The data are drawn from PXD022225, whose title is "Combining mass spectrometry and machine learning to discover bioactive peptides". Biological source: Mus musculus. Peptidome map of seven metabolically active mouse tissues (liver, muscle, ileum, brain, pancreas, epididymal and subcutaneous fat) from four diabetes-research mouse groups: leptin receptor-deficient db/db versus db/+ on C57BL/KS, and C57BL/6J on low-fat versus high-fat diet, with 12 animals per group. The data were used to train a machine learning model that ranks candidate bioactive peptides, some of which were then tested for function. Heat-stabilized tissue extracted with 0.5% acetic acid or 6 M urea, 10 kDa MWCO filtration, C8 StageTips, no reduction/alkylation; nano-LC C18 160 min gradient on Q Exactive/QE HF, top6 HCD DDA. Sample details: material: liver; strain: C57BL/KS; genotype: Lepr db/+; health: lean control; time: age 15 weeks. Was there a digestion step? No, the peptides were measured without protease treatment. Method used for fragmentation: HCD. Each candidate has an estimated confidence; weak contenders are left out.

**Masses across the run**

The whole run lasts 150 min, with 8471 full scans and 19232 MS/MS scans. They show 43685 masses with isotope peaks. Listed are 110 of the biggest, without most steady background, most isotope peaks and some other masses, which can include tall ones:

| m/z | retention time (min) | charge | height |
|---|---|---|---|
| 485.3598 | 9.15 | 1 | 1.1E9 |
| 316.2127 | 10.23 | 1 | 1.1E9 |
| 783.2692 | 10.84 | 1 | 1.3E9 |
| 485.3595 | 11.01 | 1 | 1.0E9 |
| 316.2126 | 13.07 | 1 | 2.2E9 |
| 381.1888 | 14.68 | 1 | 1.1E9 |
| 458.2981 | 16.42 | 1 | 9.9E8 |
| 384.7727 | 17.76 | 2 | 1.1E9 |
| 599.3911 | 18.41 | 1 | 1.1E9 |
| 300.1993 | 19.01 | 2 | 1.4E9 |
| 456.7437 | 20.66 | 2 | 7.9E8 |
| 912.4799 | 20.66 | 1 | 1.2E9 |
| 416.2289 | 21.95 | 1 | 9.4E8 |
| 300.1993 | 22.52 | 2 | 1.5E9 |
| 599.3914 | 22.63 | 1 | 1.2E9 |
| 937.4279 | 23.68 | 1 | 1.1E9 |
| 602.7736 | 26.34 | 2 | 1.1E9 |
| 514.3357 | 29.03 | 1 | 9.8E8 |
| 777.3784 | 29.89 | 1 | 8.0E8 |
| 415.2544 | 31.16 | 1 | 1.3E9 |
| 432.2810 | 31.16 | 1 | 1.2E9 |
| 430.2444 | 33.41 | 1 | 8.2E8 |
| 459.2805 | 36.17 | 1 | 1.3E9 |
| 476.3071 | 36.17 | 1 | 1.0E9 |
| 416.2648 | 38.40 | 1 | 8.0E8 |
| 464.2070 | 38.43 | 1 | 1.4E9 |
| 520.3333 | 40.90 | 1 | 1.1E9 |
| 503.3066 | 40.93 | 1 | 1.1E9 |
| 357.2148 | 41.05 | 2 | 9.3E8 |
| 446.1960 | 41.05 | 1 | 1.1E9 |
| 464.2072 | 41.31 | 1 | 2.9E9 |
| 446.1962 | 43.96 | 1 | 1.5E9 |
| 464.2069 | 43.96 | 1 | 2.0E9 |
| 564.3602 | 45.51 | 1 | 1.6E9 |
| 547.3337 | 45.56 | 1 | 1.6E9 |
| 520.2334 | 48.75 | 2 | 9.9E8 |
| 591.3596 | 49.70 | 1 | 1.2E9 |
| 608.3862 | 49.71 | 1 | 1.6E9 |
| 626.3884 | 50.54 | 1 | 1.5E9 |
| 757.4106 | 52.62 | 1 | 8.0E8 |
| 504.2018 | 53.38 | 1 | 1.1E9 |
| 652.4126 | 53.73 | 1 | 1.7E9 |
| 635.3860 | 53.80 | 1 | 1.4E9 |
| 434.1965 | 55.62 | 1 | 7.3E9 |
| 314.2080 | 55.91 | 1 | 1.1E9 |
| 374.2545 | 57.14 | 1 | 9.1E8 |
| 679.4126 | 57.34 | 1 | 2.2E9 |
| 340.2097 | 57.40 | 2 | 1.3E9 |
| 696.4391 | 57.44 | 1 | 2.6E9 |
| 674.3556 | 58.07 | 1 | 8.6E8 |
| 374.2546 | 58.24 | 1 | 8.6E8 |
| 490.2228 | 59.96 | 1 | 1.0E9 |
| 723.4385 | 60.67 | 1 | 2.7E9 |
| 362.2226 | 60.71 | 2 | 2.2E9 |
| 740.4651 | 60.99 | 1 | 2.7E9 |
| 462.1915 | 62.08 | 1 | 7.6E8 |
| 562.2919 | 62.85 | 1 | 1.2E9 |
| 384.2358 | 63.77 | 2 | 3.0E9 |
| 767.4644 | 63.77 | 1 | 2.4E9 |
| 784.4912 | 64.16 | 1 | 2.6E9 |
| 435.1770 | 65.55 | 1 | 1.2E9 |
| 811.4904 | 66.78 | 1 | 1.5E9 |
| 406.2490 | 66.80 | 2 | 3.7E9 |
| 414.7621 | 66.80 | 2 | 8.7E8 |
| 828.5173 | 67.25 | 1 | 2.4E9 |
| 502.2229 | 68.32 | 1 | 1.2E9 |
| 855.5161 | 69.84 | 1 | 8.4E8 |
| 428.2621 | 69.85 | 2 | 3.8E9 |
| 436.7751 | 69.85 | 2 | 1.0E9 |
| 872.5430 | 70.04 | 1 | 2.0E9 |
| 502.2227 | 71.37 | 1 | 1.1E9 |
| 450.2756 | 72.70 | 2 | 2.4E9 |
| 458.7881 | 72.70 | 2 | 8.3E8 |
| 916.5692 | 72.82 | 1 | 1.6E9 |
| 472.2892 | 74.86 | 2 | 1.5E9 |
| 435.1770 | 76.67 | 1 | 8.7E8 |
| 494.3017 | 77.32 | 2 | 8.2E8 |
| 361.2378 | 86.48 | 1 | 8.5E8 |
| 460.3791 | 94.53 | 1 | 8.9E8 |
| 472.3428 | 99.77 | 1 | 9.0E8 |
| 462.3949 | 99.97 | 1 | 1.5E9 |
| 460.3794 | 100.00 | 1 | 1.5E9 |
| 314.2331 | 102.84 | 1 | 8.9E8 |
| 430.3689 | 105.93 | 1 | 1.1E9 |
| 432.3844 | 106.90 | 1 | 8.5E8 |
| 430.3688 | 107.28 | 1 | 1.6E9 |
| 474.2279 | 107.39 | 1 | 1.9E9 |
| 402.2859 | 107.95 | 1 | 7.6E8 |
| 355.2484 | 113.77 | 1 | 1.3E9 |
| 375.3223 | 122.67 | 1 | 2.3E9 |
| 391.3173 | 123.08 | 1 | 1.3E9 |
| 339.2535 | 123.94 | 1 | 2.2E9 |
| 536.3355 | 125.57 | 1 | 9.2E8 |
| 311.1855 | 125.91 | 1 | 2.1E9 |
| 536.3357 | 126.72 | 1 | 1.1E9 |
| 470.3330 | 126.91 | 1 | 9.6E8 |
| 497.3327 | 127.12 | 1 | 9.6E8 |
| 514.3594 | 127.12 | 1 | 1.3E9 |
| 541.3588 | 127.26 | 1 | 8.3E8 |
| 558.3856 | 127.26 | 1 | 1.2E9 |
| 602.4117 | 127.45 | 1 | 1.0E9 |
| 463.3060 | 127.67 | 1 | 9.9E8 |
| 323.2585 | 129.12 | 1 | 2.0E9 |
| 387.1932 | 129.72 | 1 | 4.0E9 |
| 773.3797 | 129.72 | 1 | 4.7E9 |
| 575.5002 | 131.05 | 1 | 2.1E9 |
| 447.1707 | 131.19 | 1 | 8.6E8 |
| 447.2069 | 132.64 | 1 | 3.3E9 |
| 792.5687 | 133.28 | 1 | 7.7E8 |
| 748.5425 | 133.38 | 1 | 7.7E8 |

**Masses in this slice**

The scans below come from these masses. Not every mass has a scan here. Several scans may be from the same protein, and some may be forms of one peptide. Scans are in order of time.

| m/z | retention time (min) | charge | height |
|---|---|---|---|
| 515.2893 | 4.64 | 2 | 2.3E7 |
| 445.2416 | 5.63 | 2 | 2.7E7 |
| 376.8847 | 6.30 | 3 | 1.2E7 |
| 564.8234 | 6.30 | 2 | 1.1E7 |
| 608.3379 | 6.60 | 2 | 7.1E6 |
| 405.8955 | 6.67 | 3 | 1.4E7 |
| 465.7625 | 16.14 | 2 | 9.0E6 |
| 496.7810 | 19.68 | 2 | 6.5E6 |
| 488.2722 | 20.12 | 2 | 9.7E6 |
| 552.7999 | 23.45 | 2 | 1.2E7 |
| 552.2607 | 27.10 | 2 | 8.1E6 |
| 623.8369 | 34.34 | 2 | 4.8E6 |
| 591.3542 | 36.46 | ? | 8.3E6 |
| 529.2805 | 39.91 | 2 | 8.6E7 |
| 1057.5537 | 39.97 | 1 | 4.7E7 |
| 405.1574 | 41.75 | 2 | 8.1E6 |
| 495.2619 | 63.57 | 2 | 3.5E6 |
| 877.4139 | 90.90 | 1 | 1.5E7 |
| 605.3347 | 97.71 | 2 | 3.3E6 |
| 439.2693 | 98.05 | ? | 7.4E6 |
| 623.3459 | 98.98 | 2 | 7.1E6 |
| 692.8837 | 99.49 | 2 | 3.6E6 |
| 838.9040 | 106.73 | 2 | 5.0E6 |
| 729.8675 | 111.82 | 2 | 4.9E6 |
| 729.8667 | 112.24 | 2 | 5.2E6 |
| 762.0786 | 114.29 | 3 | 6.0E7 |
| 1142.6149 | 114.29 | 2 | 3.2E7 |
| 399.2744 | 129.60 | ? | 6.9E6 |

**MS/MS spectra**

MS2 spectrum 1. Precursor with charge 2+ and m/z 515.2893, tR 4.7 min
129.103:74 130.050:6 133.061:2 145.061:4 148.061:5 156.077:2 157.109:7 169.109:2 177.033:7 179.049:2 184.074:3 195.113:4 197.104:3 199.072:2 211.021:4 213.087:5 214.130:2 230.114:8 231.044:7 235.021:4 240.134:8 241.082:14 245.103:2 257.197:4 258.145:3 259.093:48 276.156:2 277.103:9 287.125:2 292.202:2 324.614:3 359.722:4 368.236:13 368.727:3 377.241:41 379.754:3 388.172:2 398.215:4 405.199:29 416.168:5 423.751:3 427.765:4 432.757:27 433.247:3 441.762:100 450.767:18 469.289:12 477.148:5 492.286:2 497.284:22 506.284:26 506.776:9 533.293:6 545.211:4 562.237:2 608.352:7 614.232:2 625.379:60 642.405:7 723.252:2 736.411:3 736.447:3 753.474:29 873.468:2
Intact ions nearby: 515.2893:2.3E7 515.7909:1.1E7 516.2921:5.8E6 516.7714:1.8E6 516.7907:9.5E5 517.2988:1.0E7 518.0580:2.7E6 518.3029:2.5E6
Putative IDs:
1. RGPSVKKEE, 0.99
Fragment annotation:
148.061,y1
277.103,y2
405.199,y3
533.293,y4
873.468,y8
214.130,b2
398.215,b4
497.284,b5
625.379,b6
753.474,b7
377.241,b7++
441.762,b8++
130.050,y1-H2O
259.093,y2-H2O
388.172,y3-NH3
258.145,y4-H2O++
197.104,b2-NH3
608.352,b6-NH3
736.447,b7-NH3
368.236,b7-H2O++
368.727,b7-NH3++
432.757,b8-H2O++
433.247,b8-NH3++
469.289,a5
506.284,p-H2O++
506.776,p-NH3++
257.197,internal-KK

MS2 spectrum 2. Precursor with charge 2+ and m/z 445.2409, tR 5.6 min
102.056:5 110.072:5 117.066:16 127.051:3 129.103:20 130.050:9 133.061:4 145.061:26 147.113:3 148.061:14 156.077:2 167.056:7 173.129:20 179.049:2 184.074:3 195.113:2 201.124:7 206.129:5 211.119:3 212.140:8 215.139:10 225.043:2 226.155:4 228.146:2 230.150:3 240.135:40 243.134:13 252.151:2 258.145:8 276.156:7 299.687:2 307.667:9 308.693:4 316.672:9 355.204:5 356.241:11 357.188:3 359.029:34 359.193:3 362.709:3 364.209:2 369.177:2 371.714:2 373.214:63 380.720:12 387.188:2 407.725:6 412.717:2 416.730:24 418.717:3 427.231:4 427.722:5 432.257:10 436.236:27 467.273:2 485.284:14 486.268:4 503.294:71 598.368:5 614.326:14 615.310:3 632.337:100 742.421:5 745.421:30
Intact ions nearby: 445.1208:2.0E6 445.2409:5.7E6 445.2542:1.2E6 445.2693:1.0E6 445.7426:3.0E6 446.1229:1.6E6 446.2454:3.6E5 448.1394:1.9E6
Putative IDs:
1. GSLEARKE, 0.99
Fragment annotation:
148.061,y1
276.156,y2
432.257,y3
503.294,y4
252.151,y4++
632.337,y5
316.672,y5++
745.421,y6
373.214,y6++
416.730,y7++
145.061,b2
258.145,b3
387.188,b4
614.326,b6
307.667,b6++
742.421,b7
371.714,b7++
130.050,y1-H2O
485.284,y4-H2O
486.268,y4-NH3
615.310,y5-NH3
364.209,y6-H2O++
407.725,y7-H2O++
127.051,b2-H2O
240.135,b3-H2O
369.177,b4-H2O
362.709,b7-H2O++
117.066,a2
230.150,a3
359.193,a4
436.236,p-H2O++
173.129,internal-SL-CO
201.124,internal-SL
215.139,internal-LE-CO
228.146,internal-AR
243.134,internal-LE
356.241,internal-ARK
357.188,internal-EAR
102.056,Imm-E

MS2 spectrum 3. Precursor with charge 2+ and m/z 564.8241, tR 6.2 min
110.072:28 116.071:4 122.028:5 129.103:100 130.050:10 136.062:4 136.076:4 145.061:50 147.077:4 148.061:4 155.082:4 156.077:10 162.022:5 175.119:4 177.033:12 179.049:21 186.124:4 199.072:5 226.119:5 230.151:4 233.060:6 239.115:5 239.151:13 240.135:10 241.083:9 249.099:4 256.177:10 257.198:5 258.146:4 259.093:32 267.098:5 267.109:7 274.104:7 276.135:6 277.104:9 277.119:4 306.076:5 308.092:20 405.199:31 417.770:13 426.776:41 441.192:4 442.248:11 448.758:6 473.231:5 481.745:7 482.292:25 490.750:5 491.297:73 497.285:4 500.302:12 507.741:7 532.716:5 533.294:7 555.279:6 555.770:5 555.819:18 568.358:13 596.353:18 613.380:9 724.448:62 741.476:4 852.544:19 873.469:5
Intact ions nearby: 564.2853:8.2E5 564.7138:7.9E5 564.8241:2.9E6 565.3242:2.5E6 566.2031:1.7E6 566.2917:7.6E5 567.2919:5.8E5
Compared with scan 1, the neutral mass is about 99.07 Da heavier. The peaks in common include that scan's y1, y2, y3, y4 and y8. Moved by the same mass, divided by the ion's charge: scan 1's b4 to 497.285 (b5 here), b5 to 596.353 (b6 here), b6 to 724.448 (b7 here), b7 to 852.544 (b8 here), b7++ to 426.776 (b8++ here).
Putative IDs:
1. VRGPSVKKEE, 0.99
Fragment annotation:
148.061,y1
277.104,y2
405.199,y3
533.294,y4
873.469,y8
256.177,b2
497.285,b5
596.353,b6
724.448,b7
852.544,b8
426.776,b8++
491.297,b9++
130.050,y1-H2O
259.093,y2-H2O
239.151,b2-NH3
417.770,b8-H2O++
482.292,b9-H2O++
568.358,a6
555.819,p-H2O++
155.082,internal-GP
230.151,internal-KE-CO
240.135,internal-KE-H2O
257.198,internal-KK
258.146,internal-KE

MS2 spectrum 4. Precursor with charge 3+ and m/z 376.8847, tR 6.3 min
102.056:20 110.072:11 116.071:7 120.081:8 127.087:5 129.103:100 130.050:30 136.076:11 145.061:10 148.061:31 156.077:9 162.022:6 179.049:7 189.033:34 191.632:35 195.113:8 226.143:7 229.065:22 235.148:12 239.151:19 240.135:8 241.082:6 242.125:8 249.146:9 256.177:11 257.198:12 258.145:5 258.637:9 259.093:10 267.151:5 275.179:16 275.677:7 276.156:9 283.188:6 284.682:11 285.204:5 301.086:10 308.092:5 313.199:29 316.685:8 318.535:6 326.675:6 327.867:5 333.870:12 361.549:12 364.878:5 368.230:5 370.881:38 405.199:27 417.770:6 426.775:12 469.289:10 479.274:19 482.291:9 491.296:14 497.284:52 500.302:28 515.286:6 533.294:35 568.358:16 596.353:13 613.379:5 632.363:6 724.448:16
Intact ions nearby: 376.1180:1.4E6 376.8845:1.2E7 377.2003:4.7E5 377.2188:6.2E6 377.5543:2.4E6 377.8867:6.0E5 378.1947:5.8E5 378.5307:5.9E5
Same neutral mass as scan 3, at another charge and at about the same time. Shared peaks include that scan's b5, b6, b7, b8++, b9++, y1, y3 and y4.
Putative IDs:
1. VRGPSVKKEE, 0.99
Fragment annotation:
148.061,y1
405.199,y3
533.294,y4
267.151,y4++
632.363,y5
316.685,y5++
515.286,y9++
256.177,b2
313.199,b3
497.284,b5
249.146,b5++
596.353,b6
724.448,b7
426.775,b8++
491.296,b9++
130.050,y1-H2O
259.093,y2-H2O
258.145,y4-H2O++
258.637,y4-NH3++
239.151,b2-NH3
479.274,b5-H2O
417.770,b8-H2O++
482.291,b9-H2O++
285.204,a3
469.289,a5
568.358,a6
370.881,p-H2O+++
257.198,internal-KK
102.056,Imm-E

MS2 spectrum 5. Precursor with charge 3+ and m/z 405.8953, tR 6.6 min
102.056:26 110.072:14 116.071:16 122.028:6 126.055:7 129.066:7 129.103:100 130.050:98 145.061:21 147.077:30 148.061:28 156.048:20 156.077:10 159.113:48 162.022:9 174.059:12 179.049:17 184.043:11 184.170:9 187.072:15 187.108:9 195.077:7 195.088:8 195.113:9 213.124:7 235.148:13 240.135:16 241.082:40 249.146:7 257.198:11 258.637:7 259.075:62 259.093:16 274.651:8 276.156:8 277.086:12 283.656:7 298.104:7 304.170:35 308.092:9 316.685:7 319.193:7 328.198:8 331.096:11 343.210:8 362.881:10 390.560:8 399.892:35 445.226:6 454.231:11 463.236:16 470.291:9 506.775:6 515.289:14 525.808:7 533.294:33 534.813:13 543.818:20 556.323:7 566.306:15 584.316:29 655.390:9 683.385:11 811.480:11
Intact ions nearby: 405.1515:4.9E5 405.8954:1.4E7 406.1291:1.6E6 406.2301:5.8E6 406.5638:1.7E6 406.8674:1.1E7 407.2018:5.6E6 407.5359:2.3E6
Against scan 3, this peptide measures about 87.03 Da heavier. Shared peaks include scan 3's y1 and y4. Moved by the same mass, divided by the ion's charge: that scan's b2 to 343.210 (b3 here), b5 to 584.316 (b6 here), b6 to 683.385 (b7 here), b7 to 811.480 (b8 here), b8++ to 470.291 (b9++ here).
Putative IDs:
1. SVRGPSVKKEE, 0.99
Fragment annotation:
148.061,y1
533.294,y4
316.685,y5++
515.289,y9++
187.108,b2
343.210,b3
249.146,b5++
584.316,b6
683.385,b7
811.480,b8
470.291,b9++
534.813,b10++
130.050,y1-H2O
259.093,y2-H2O
258.637,y4-NH3++
506.775,y9-NH3++
566.306,b6-H2O
283.656,b6-H2O++
525.808,b10-H2O++
159.113,a2
556.323,a6
655.390,a7
399.892,p-H2O+++
102.056,Imm-E

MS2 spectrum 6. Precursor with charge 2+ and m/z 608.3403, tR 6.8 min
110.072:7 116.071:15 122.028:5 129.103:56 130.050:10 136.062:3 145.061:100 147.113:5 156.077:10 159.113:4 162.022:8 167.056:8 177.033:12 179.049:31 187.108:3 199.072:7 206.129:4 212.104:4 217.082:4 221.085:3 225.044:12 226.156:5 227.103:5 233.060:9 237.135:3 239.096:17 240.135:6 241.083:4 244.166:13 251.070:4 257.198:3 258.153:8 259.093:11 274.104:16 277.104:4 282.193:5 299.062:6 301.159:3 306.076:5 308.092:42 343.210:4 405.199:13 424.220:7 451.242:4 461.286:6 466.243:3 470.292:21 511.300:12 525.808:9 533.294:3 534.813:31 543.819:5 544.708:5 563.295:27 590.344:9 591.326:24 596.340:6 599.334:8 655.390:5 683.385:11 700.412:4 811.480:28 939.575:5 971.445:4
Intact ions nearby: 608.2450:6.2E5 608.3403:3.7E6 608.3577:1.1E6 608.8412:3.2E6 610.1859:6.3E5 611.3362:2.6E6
Same neutral mass as scan 5, in a different charge state and at about the same time. Recurring here: scan 5's b2, b3, b7, b8, b9++, b10++ and y4.
Putative IDs:
1. SVRGPSVKKEE, 0.99
Fragment annotation:
277.104,y2
405.199,y3
533.294,y4
187.108,b2
343.210,b3
683.385,b7
811.480,b8
939.575,b9
470.292,b9++
534.813,b10++
130.050,y1-H2O
259.093,y2-H2O
461.286,b9-H2O++
525.808,b10-H2O++
159.113,a2
655.390,a7
599.334,p-H2O++

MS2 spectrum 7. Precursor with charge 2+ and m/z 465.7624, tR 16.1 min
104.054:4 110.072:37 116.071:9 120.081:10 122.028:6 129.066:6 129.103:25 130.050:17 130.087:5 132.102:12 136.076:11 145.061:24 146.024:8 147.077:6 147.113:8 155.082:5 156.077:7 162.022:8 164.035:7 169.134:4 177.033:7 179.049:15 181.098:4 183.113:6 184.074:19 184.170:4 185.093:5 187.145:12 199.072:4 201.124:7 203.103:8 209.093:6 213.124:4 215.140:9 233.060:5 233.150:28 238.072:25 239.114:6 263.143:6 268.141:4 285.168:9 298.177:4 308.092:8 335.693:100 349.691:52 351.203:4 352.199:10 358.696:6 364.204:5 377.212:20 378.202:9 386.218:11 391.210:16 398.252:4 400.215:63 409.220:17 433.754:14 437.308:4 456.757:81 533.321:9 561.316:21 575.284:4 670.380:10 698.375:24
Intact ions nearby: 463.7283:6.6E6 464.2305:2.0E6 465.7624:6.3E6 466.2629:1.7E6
Putative IDs:
1. GARIYHTI, 0.90
Fragment annotation:
132.102,y1
233.150,y2
129.066,b2
285.168,b3
398.252,b4
561.316,b5
698.375,b6
349.691,b6++
400.215,b7++
215.140,y2-H2O
352.199,y3-H2O
268.141,b3-NH3
391.210,b7-H2O++
533.321,a5
670.380,a6
456.757,p-H2O++
239.114,internal-HT
110.072,Imm-H
136.076,Imm-Y

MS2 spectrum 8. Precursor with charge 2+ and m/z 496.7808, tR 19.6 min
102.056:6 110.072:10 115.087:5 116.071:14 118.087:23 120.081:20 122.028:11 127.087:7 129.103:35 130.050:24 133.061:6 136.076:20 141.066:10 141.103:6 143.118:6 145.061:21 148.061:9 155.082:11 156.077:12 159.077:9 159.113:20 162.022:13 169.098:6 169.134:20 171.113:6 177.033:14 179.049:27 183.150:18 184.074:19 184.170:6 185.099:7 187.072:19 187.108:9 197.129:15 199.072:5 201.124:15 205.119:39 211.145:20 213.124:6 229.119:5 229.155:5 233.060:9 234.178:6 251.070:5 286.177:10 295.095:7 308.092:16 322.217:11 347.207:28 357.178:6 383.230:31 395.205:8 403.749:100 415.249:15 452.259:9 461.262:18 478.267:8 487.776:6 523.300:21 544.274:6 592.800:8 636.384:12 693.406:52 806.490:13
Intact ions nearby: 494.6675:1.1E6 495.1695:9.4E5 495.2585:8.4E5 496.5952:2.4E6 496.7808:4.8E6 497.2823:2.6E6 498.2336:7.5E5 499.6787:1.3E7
Putative IDs:
1. ADLGLKRGY, 0.99
Fragment annotation:
395.205,y3
523.300,y4
636.384,y5
693.406,y6
347.207,y6++
806.490,y7
403.749,y7++
461.262,y8++
187.072,b2
357.178,b4
159.077,a2
487.776,p-H2O++
136.076,Imm-Y

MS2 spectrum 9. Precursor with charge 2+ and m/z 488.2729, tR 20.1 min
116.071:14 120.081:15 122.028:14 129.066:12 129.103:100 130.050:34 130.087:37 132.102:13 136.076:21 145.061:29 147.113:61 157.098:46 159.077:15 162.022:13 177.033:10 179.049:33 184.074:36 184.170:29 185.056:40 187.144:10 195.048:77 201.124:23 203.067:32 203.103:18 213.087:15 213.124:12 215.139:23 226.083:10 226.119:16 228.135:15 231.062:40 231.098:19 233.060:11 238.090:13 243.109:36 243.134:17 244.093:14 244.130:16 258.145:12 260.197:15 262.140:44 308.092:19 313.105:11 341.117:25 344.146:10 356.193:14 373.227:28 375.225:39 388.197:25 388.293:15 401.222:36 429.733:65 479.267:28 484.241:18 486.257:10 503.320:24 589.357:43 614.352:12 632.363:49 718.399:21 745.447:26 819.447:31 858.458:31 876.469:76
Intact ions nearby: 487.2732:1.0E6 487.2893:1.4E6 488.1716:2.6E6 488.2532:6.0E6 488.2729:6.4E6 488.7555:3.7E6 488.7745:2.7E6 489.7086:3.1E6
Putative IDs:
1. VGTETIIDK, 0.90
Fragment annotation:
147.113,y1
262.140,y2
375.225,y3
589.357,y5
718.399,y6
819.447,y7
876.469,y8
157.098,b2
258.145,b3
130.087,y1-NH3
244.130,y2-H2O
401.222,y7-H2O++
858.458,y8-H2O
429.733,y8-H2O++
129.103,a2
479.267,p-H2O++

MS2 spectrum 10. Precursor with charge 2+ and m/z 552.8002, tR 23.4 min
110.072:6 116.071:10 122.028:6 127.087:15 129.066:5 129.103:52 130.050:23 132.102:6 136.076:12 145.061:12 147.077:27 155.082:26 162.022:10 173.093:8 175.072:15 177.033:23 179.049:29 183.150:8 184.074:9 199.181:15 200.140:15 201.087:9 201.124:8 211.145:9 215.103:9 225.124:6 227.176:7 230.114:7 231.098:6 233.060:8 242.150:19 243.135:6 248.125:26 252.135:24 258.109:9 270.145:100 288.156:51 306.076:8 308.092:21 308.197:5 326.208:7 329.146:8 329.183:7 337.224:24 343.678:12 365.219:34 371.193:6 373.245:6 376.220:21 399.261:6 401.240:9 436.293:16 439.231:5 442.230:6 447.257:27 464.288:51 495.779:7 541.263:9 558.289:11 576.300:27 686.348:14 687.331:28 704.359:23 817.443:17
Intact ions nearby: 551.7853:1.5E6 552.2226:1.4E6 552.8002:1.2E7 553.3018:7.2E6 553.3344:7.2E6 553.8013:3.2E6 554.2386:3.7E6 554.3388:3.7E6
Putative IDs:
1. SSLLQEAKTQ, 0.99
Fragment annotation:
147.077,y1
248.125,y2
376.220,y3
447.257,y4
576.300,y5
704.359,y6
817.443,y7
175.072,b2
288.156,b3
401.240,b4
129.066,y1-H2O
130.050,y1-NH3
230.114,y2-H2O
231.098,y2-NH3
558.289,y5-H2O
686.348,y6-H2O
687.331,y6-NH3
343.678,y6-H2O++
270.145,b3-H2O
373.245,a4
173.093,internal-EA-CO
199.181,internal-LL-CO
200.140,internal-AK
201.087,internal-EA
201.124,internal-SL
227.176,internal-LL
242.150,internal-LQ
258.109,internal-QE
329.146,internal-QEA
329.183,internal-EAK
371.193,internal-LQE
442.230,internal-LQEA

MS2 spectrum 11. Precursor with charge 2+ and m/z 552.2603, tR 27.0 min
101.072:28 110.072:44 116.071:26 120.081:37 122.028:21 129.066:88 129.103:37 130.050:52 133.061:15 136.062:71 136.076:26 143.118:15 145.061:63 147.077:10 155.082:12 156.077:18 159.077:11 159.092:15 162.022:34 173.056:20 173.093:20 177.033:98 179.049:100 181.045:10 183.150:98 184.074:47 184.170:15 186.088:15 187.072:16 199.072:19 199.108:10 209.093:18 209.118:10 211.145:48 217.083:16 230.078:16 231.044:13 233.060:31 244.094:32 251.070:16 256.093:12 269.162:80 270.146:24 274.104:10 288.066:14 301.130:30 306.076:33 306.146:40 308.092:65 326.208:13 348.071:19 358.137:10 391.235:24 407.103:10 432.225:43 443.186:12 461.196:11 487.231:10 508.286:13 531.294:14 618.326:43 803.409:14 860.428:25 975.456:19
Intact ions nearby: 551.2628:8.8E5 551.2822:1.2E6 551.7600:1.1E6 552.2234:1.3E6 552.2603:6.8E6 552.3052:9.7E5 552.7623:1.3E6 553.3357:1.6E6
Putative IDs:
1. GADGGQSVYHI, 0.99
Fragment annotation:
269.162,y2
432.225,y3
531.294,y4
618.326,y5
803.409,y7
860.428,y8
975.456,y9
129.066,b2
244.094,b3
358.137,b5
101.072,a2
230.078,internal-DGG
487.231,internal-SVYH
110.072,Imm-H
136.076,Imm-Y

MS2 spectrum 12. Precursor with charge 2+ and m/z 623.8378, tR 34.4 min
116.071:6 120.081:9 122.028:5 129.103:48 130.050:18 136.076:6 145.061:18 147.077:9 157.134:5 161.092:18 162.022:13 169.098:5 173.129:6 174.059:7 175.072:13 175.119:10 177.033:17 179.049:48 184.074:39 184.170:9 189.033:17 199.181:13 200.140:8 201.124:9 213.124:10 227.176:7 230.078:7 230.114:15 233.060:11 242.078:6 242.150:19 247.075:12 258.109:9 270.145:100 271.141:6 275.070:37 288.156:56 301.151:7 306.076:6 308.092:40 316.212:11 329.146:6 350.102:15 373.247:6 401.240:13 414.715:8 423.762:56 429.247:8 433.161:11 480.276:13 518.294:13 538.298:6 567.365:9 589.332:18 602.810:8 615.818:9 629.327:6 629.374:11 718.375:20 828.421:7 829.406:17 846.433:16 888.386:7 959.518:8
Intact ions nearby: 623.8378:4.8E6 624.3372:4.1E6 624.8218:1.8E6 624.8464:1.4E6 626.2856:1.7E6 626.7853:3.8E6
Relative to scan 10, this peptide measures about 142.08 Da heavier. Recurring here: that scan's b2, b3 and b4. Moved by the same mass: scan 10's y3 to 518.294 (y5 here), y4 to 589.332 (y6 here), y5 to 718.375 (y7 here), y6 to 846.433 (y8 here), y7 to 959.518 (y9 here).
Putative IDs:
1. SSLLQEAKTQAA, 0.99
Fragment annotation:
161.092,y2
518.294,y5
589.332,y6
718.375,y7
846.433,y8
959.518,y9
175.072,b2
288.156,b3
401.240,b4
271.141,y3-H2O
828.421,y8-H2O
829.406,y8-NH3
414.715,y8-H2O++
270.145,b3-H2O
147.077,a2
373.247,a4
301.151,internal-TQA
329.146,internal-QEA
429.247,internal-AKTQ

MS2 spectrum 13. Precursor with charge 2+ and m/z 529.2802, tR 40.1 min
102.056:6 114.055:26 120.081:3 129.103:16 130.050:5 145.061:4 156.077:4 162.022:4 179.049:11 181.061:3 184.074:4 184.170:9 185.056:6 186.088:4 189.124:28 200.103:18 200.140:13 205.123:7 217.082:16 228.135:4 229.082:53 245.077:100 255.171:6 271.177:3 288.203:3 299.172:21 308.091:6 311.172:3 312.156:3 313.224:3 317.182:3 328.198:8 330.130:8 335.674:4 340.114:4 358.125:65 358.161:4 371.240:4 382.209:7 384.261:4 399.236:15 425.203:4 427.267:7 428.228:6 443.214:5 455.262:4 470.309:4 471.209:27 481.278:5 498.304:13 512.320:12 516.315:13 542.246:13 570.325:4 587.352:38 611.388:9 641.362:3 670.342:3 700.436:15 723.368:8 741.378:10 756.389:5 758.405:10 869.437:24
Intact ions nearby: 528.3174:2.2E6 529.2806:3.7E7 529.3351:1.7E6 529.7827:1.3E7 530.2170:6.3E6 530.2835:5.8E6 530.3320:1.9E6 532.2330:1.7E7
Putative IDs:
1. (ac)-ADEIAKAQVA, 0.99
Fragment annotation:
189.124,y2
317.182,y3
516.315,y5
587.352,y6
700.436,y7
114.055,b1
229.082,b2
358.125,b3
471.209,b4
542.246,b5
670.342,b6
335.674,b6++
741.378,b7
869.437,b8
299.172,y3-H2O
570.325,y6-NH3
340.114,b3-H2O
723.368,b7-H2O
330.130,a3
443.214,a4
200.103,internal-AQ
200.140,internal-AK
217.082,internal-DE-CO
228.135,internal-QV
245.077,internal-DE
271.177,internal-AKA
313.224,internal-IAK
328.198,internal-KAQ
358.161,internal-DEI
384.261,internal-IAKA
399.236,internal-AKAQ
427.267,internal-KAQV
102.056,Imm-E

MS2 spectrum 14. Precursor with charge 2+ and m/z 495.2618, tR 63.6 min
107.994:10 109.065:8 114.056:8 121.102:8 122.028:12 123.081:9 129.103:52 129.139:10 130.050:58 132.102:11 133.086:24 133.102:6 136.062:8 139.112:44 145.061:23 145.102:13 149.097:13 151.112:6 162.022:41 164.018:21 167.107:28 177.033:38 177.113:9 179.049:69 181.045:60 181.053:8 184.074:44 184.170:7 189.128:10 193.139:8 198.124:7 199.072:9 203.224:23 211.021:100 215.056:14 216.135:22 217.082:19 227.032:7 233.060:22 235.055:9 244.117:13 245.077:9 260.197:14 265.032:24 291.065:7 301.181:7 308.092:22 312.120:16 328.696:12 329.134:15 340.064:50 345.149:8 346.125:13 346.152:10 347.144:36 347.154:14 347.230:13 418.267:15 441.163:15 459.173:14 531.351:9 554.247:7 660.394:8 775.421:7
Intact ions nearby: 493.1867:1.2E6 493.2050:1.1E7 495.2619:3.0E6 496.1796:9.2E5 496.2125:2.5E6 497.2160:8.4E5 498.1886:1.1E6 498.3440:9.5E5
Putative IDs:
1. (ac)-ATDELASKL, 0.90
Fragment annotation:
132.102,y1
260.197,y2
347.230,y3
418.267,y4
531.351,y5
660.394,y6
775.421,y7
114.056,b1
459.173,b4
312.120,b3-H2O
441.163,b4-H2O
554.247,b5-H2O

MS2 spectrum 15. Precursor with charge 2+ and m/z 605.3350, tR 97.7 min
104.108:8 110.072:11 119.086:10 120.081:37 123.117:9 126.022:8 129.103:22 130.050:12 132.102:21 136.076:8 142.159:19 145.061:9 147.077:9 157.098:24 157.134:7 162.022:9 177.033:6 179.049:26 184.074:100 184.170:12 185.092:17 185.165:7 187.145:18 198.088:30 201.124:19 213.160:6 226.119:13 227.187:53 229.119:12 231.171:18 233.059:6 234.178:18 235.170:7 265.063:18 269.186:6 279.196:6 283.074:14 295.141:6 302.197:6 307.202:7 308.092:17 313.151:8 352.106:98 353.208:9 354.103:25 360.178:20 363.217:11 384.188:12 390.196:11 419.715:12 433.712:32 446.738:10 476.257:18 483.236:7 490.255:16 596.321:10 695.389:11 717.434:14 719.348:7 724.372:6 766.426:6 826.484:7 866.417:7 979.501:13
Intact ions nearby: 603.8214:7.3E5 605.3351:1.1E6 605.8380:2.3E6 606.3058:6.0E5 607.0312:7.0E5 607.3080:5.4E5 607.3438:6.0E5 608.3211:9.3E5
Putative IDs:
1. SPQAPTHFLVI, 0.98
Fragment annotation:
132.102,y1
231.171,y2
826.484,y7
185.092,b2
313.151,b3
384.188,b4
719.348,b7
360.178,b7++
866.417,b8
433.712,b8++
979.501,b9
490.255,b9++
213.160,y2-H2O
295.141,b3-H2O
157.098,a2
483.236,internal-PTHF
596.321,internal-PTHFL
695.389,internal-PTHFLV
110.072,Imm-H
120.081,Imm-F

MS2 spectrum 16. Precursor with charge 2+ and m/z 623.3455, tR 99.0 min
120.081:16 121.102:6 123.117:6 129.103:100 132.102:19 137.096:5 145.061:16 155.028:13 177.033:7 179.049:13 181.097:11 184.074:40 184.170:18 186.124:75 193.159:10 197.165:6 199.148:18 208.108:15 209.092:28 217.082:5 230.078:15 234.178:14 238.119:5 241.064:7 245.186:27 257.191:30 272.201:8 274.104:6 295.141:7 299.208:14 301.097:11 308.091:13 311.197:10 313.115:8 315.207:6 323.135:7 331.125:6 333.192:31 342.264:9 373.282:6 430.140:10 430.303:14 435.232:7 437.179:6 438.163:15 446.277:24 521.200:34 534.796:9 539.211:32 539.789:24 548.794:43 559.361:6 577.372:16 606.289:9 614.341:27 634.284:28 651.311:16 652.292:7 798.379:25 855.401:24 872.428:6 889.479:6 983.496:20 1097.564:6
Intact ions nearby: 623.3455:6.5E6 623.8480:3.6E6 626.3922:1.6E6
Putative IDs:
1. QPGGDTIFGKII, 0.90
Fragment annotation:
132.102,y1
245.186,y2
373.282,y3
430.303,y4
577.372,y5
208.108,b2-H2O
209.092,b2-NH3
323.135,b4-NH3
437.179,b5-H2O
438.163,b5-NH3
539.211,b6-NH3
651.311,b7-H2O
652.292,b7-NH3
798.379,b8-H2O
855.401,b9-H2O
983.496,b10-H2O
1097.564,b11-NH3
548.794,b11-H2O++
614.341,p-H2O++
230.078,internal-GGD
274.104,internal-GDT
299.208,internal-GKI
331.125,internal-GGDT
333.192,internal-FGK
446.277,internal-IFGK
120.081,Imm-F

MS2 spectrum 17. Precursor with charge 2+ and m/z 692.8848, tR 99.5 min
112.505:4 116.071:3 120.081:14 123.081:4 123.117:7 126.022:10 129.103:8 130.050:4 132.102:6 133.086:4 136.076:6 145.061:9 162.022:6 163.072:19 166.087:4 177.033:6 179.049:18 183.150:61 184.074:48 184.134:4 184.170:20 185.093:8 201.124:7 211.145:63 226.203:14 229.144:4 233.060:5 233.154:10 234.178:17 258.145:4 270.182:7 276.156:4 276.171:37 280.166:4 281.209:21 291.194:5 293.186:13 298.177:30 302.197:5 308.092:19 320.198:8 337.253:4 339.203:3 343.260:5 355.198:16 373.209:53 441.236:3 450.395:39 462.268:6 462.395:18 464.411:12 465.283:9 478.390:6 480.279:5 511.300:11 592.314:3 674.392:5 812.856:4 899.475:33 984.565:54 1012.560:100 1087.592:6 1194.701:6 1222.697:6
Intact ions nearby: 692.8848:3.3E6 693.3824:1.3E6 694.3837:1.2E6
Putative IDs:
1. (ac)-AALGRPFSGLPLSG, 0.99
Fragment annotation:
163.072,y2
276.156,y3
373.209,y4
1087.592,y11
185.093,b2
298.177,b3
355.198,b4
511.300,b5
899.475,b9
1012.560,b10
1222.697,b12
145.061,y2-H2O
258.145,y3-H2O
280.166,b3-H2O
441.236,b9-H2O++
270.182,a3
984.565,a10
1194.701,a12
120.081,Imm-F

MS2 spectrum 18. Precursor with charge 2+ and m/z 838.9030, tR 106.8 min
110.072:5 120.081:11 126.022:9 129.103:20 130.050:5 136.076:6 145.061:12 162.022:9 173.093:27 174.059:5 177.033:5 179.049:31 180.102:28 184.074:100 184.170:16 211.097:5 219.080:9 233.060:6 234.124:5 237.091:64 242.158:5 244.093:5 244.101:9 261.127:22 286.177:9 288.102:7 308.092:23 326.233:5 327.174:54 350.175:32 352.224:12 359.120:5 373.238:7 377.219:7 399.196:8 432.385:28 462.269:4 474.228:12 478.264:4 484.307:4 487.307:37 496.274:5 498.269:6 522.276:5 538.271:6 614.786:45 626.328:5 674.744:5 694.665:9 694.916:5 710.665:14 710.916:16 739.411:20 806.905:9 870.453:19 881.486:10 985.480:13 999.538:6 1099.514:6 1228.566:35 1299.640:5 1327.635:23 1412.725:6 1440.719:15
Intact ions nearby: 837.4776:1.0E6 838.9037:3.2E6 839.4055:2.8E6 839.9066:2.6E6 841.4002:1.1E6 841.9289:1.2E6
Putative IDs:
1. (ac)-ADLRQLMDNEVLM(ox)A, 0.99
Fragment annotation:
237.091,y2
350.175,y3
498.269,b4
626.328,b5
739.411,b6
870.453,b7
985.480,b8
1099.514,b9
1228.566,b10
614.786,b10++
1327.635,b11
1440.719,b12
173.093,y2-CH4SO
219.080,y2-H2O
286.177,y3-CH4SO
1299.640,a11
1412.725,a12
806.905,p-CH4SO++
359.120,internal-DNE

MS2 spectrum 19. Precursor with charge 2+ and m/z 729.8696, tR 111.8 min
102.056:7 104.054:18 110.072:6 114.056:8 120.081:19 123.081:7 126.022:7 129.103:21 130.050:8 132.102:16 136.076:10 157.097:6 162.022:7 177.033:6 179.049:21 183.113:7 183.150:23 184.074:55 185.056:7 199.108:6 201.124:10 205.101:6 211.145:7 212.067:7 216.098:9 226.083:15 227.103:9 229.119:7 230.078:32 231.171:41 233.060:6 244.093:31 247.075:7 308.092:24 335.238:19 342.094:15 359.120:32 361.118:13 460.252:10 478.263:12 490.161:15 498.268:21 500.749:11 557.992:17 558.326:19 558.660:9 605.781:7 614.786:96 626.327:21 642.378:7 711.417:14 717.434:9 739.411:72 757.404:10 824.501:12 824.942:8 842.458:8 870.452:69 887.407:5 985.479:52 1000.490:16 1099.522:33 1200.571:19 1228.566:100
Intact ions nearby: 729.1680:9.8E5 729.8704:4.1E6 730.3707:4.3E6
Compared with scan 18, the neutral mass is about 218.07 Da lighter. Shared peaks include that scan's b4, b5, b6, b7, b8, b9, b10 and b10++.
Putative IDs:
1. (ac)-ADLRQLMDNEVL, 0.99
Fragment annotation:
132.102,y1
231.171,y2
114.056,b1
498.268,b4
626.327,b5
739.411,b6
870.452,b7
985.479,b8
1099.522,b9
1228.566,b10
614.786,b10++
605.781,b10-H2O++
711.417,a6
842.458,a7
1200.571,a10
201.124,internal-DL-CO
216.098,internal-NE-CO
226.083,internal-NE-H2O
229.119,internal-DL
230.078,internal-DN
244.093,internal-NE
247.075,internal-MD
359.120,internal-DNE
361.118,internal-MDN
490.161,internal-MDNE
102.056,Imm-E
104.054,Imm-M

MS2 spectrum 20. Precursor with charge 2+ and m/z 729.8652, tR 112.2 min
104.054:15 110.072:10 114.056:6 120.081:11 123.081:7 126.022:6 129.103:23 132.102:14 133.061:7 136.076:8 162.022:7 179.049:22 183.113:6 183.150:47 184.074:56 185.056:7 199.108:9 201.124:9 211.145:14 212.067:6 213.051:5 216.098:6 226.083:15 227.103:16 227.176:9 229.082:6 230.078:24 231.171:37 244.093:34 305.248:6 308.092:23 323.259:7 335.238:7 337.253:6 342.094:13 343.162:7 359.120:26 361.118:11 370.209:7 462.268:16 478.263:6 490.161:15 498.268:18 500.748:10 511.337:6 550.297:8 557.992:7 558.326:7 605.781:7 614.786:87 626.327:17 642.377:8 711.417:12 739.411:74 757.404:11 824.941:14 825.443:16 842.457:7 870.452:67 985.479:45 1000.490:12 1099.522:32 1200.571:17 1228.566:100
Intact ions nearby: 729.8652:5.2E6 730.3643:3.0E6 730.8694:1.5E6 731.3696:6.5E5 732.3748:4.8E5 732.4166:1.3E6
Same precursor as scan 19 and at about the same time. Recurring here: scan 19's b6, b7, b8, b9, b10, b10++, y1 and y2.
Putative IDs:
1. (ac)-ADLRQLMDNEVL, 0.99
Fragment annotation:
132.102,y1
231.171,y2
114.056,b1
229.082,b2
498.268,b4
626.327,b5
739.411,b6
370.209,b6++
870.452,b7
985.479,b8
1099.522,b9
1228.566,b10
614.786,b10++
605.781,b10-H2O++
711.417,a6
842.457,a7
1200.571,a10
216.098,internal-NE-CO
226.083,internal-NE-H2O
230.078,internal-DN
244.093,internal-NE
343.162,internal-NEV
359.120,internal-DNE
361.118,internal-MDN
490.161,internal-MDNE
511.337,internal-LRQL
104.054,Imm-M

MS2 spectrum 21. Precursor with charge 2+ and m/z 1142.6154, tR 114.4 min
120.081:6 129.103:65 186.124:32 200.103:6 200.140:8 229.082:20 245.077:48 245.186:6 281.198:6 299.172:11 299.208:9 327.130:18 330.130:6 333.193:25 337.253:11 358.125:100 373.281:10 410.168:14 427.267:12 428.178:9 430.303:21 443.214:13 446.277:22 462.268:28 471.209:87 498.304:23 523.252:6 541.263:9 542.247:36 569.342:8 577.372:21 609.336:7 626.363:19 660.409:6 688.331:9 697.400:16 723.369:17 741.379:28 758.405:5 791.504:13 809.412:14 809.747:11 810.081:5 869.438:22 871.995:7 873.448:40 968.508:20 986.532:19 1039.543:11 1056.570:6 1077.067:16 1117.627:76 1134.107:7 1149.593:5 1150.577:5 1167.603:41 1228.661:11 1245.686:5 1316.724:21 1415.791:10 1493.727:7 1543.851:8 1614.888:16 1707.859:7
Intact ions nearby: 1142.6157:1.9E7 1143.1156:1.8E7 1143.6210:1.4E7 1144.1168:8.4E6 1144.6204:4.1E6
Against scan 13, the neutral mass is about 1226.67 Da heavier. The peaks in common include that scan's b2, b3, b4, b5, b7 and b8. Moved by the same mass: scan 13's y2 to 1415.791 (y14 here), y3 to 1543.851 (y15 here).
Putative IDs:
1. (ac)-ADEIAKAQVAQPGGDTIFGKII, 0.99
Fragment annotation:
245.186,y2
373.281,y3
430.303,y4
577.372,y5
791.504,y7
1117.627,y11
1245.686,y12
1316.724,y13
1415.791,y14
1543.851,y15
1614.888,y16
871.995,y17++
229.082,b2
358.125,b3
471.209,b4
542.247,b5
741.379,b7
869.438,b8
968.508,b9
1039.543,b10
1167.603,b11
1493.727,b15
1707.859,b17
1077.067,b21++
1228.661,y12-NH3
723.369,b7-H2O
1149.593,b11-H2O
1150.577,b11-NH3
330.130,a3
443.214,a4
1134.107,p-NH3++
186.124,internal-GK
200.103,internal-AQ
200.140,internal-AK
245.077,internal-DE
299.172,internal-AQV
299.208,internal-GKI
327.130,internal-PGGD
333.193,internal-FGK
427.267,internal-KAQV
428.178,internal-PGGDT
446.277,internal-IFGK
541.263,internal-PGGDTI
120.081,Imm-F

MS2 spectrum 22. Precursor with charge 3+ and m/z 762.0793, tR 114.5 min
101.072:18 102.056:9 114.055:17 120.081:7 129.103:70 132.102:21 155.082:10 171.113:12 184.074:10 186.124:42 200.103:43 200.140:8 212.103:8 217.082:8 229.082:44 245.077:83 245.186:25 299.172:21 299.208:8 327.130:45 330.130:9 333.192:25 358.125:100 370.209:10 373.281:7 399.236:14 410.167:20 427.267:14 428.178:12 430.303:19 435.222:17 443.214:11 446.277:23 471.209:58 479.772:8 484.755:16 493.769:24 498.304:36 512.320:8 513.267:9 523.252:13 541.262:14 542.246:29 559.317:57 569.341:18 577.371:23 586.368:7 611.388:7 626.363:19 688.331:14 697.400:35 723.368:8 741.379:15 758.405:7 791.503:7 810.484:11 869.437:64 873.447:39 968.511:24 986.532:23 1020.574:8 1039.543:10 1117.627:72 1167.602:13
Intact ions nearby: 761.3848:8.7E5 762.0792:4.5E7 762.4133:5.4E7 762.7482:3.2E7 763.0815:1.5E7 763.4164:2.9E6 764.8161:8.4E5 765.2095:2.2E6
The same neutral mass as scan 21, at another charge and at about the same time. The peaks in common include that scan's b10, b11, y2, y3, y4, y5, y7 and y11.
Putative IDs:
1. (ac)-ADEIAKAQVAQPGGDTIFGKII, 0.99
Fragment annotation:
132.102,y1
245.186,y2
373.281,y3
430.303,y4
577.371,y5
791.503,y7
1020.574,y10
1117.627,y11
559.317,y11++
114.055,b1
229.082,b2
358.125,b3
471.209,b4
542.246,b5
741.379,b7
869.437,b8
435.222,b8++
968.511,b9
484.755,b9++
1039.543,b10
1167.602,b11
723.368,b7-H2O
330.130,a3
443.214,a4
155.082,internal-PG
171.113,internal-VA
186.124,internal-GK
200.103,internal-AQ
200.140,internal-AK
212.103,internal-PGG
217.082,internal-DT
245.077,internal-DE
299.172,internal-AQV
299.208,internal-GKI
327.130,internal-PGGD
333.192,internal-FGK
370.209,internal-AQVA
399.236,internal-AKAQ
427.267,internal-KAQV
428.178,internal-PGGDT
446.277,internal-IFGK
541.262,internal-PGGDTI
101.072,Imm-Q
102.056,Imm-E
120.081,Imm-F

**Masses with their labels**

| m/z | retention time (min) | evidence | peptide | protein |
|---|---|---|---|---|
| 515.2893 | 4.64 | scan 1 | RGPSVKKEE | Bcap31 |
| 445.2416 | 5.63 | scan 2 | GSLEARKE | Ftcd |
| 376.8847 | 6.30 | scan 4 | VRGPSVKKEE | Bcap31 |
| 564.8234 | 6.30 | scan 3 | VRGPSVKKEE | Bcap31 |
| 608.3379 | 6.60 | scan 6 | SVRGPSVKKEE | Bcap31 |
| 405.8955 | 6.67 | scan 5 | SVRGPSVKKEE | Bcap31 |
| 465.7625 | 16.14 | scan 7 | GARIYHTI | Mgst1 |
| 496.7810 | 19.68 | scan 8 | ADLGLKRGY | Hint1 |
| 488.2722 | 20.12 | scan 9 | VGTETIIDK | - |
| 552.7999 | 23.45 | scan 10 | SSLLQEAKTQ | Ftcd |
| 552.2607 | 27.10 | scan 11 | GADGGQSVYHI | Hint1 |
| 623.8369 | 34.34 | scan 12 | SSLLQEAKTQAA | Ftcd |
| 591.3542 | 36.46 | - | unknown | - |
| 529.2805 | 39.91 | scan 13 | (ac)-ADEIAKAQVA | Hint1 |
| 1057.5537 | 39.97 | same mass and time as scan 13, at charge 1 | (ac)-ADEIAKAQVA | Hint1 |
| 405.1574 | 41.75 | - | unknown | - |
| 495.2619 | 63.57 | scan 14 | (ac)-ATDELASKL | Efhd2 |
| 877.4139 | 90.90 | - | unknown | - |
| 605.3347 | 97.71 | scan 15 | SPQAPTHFLVI | Hint1 |
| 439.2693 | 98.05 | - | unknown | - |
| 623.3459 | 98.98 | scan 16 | QPGGDTIFGKII | Hint1 |
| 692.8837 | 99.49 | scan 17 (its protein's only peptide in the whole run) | (ac)-AALGRPFSGLPLSG | Ccdc117 (rests on one peptide) |
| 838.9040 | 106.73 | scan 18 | (ac)-ADLRQLMDNEVLM(ox)A | Mgst1 |
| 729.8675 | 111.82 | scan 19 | (ac)-ADLRQLMDNEVL | Mgst1 |
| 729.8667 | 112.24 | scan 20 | (ac)-ADLRQLMDNEVL | Mgst1 |
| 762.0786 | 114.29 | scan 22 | (ac)-ADEIAKAQVAQPGGDTIFGKII | Hint1 |
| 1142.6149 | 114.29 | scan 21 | (ac)-ADEIAKAQVAQPGGDTIFGKII | Hint1 |
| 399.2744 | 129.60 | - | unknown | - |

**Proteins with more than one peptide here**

- Scans 1, 3, 4, 5 and 6: 3 peptides of B-cell receptor-associated protein 31 (Bcap31, Q61335). These scans cover residues 235-245 of its 245 residues.
- Scans 2, 10 and 12: 3 peptides of Formimidoyltransferase-cyclodeaminase (Ftcd, Q91XD4). These scans cover residues 519-530 and 534-541 of its 541 residues.
- Scans 7, 18, 19 and 20: 3 peptides of Microsomal glutathione S-transferase 1 (Mgst1, Q91VS7). These scans cover residues 2-15 and 112-119 of its 155 residues.
- Scans 8, 11, 13, 15, 16, 21 and 22: 6 peptides of Adenosine 5'-monophosphoramidase HINT1 (Hint1, P70349). These scans cover residues 2-23, 45-55, 86-94 and 101-111 of its 126 residues.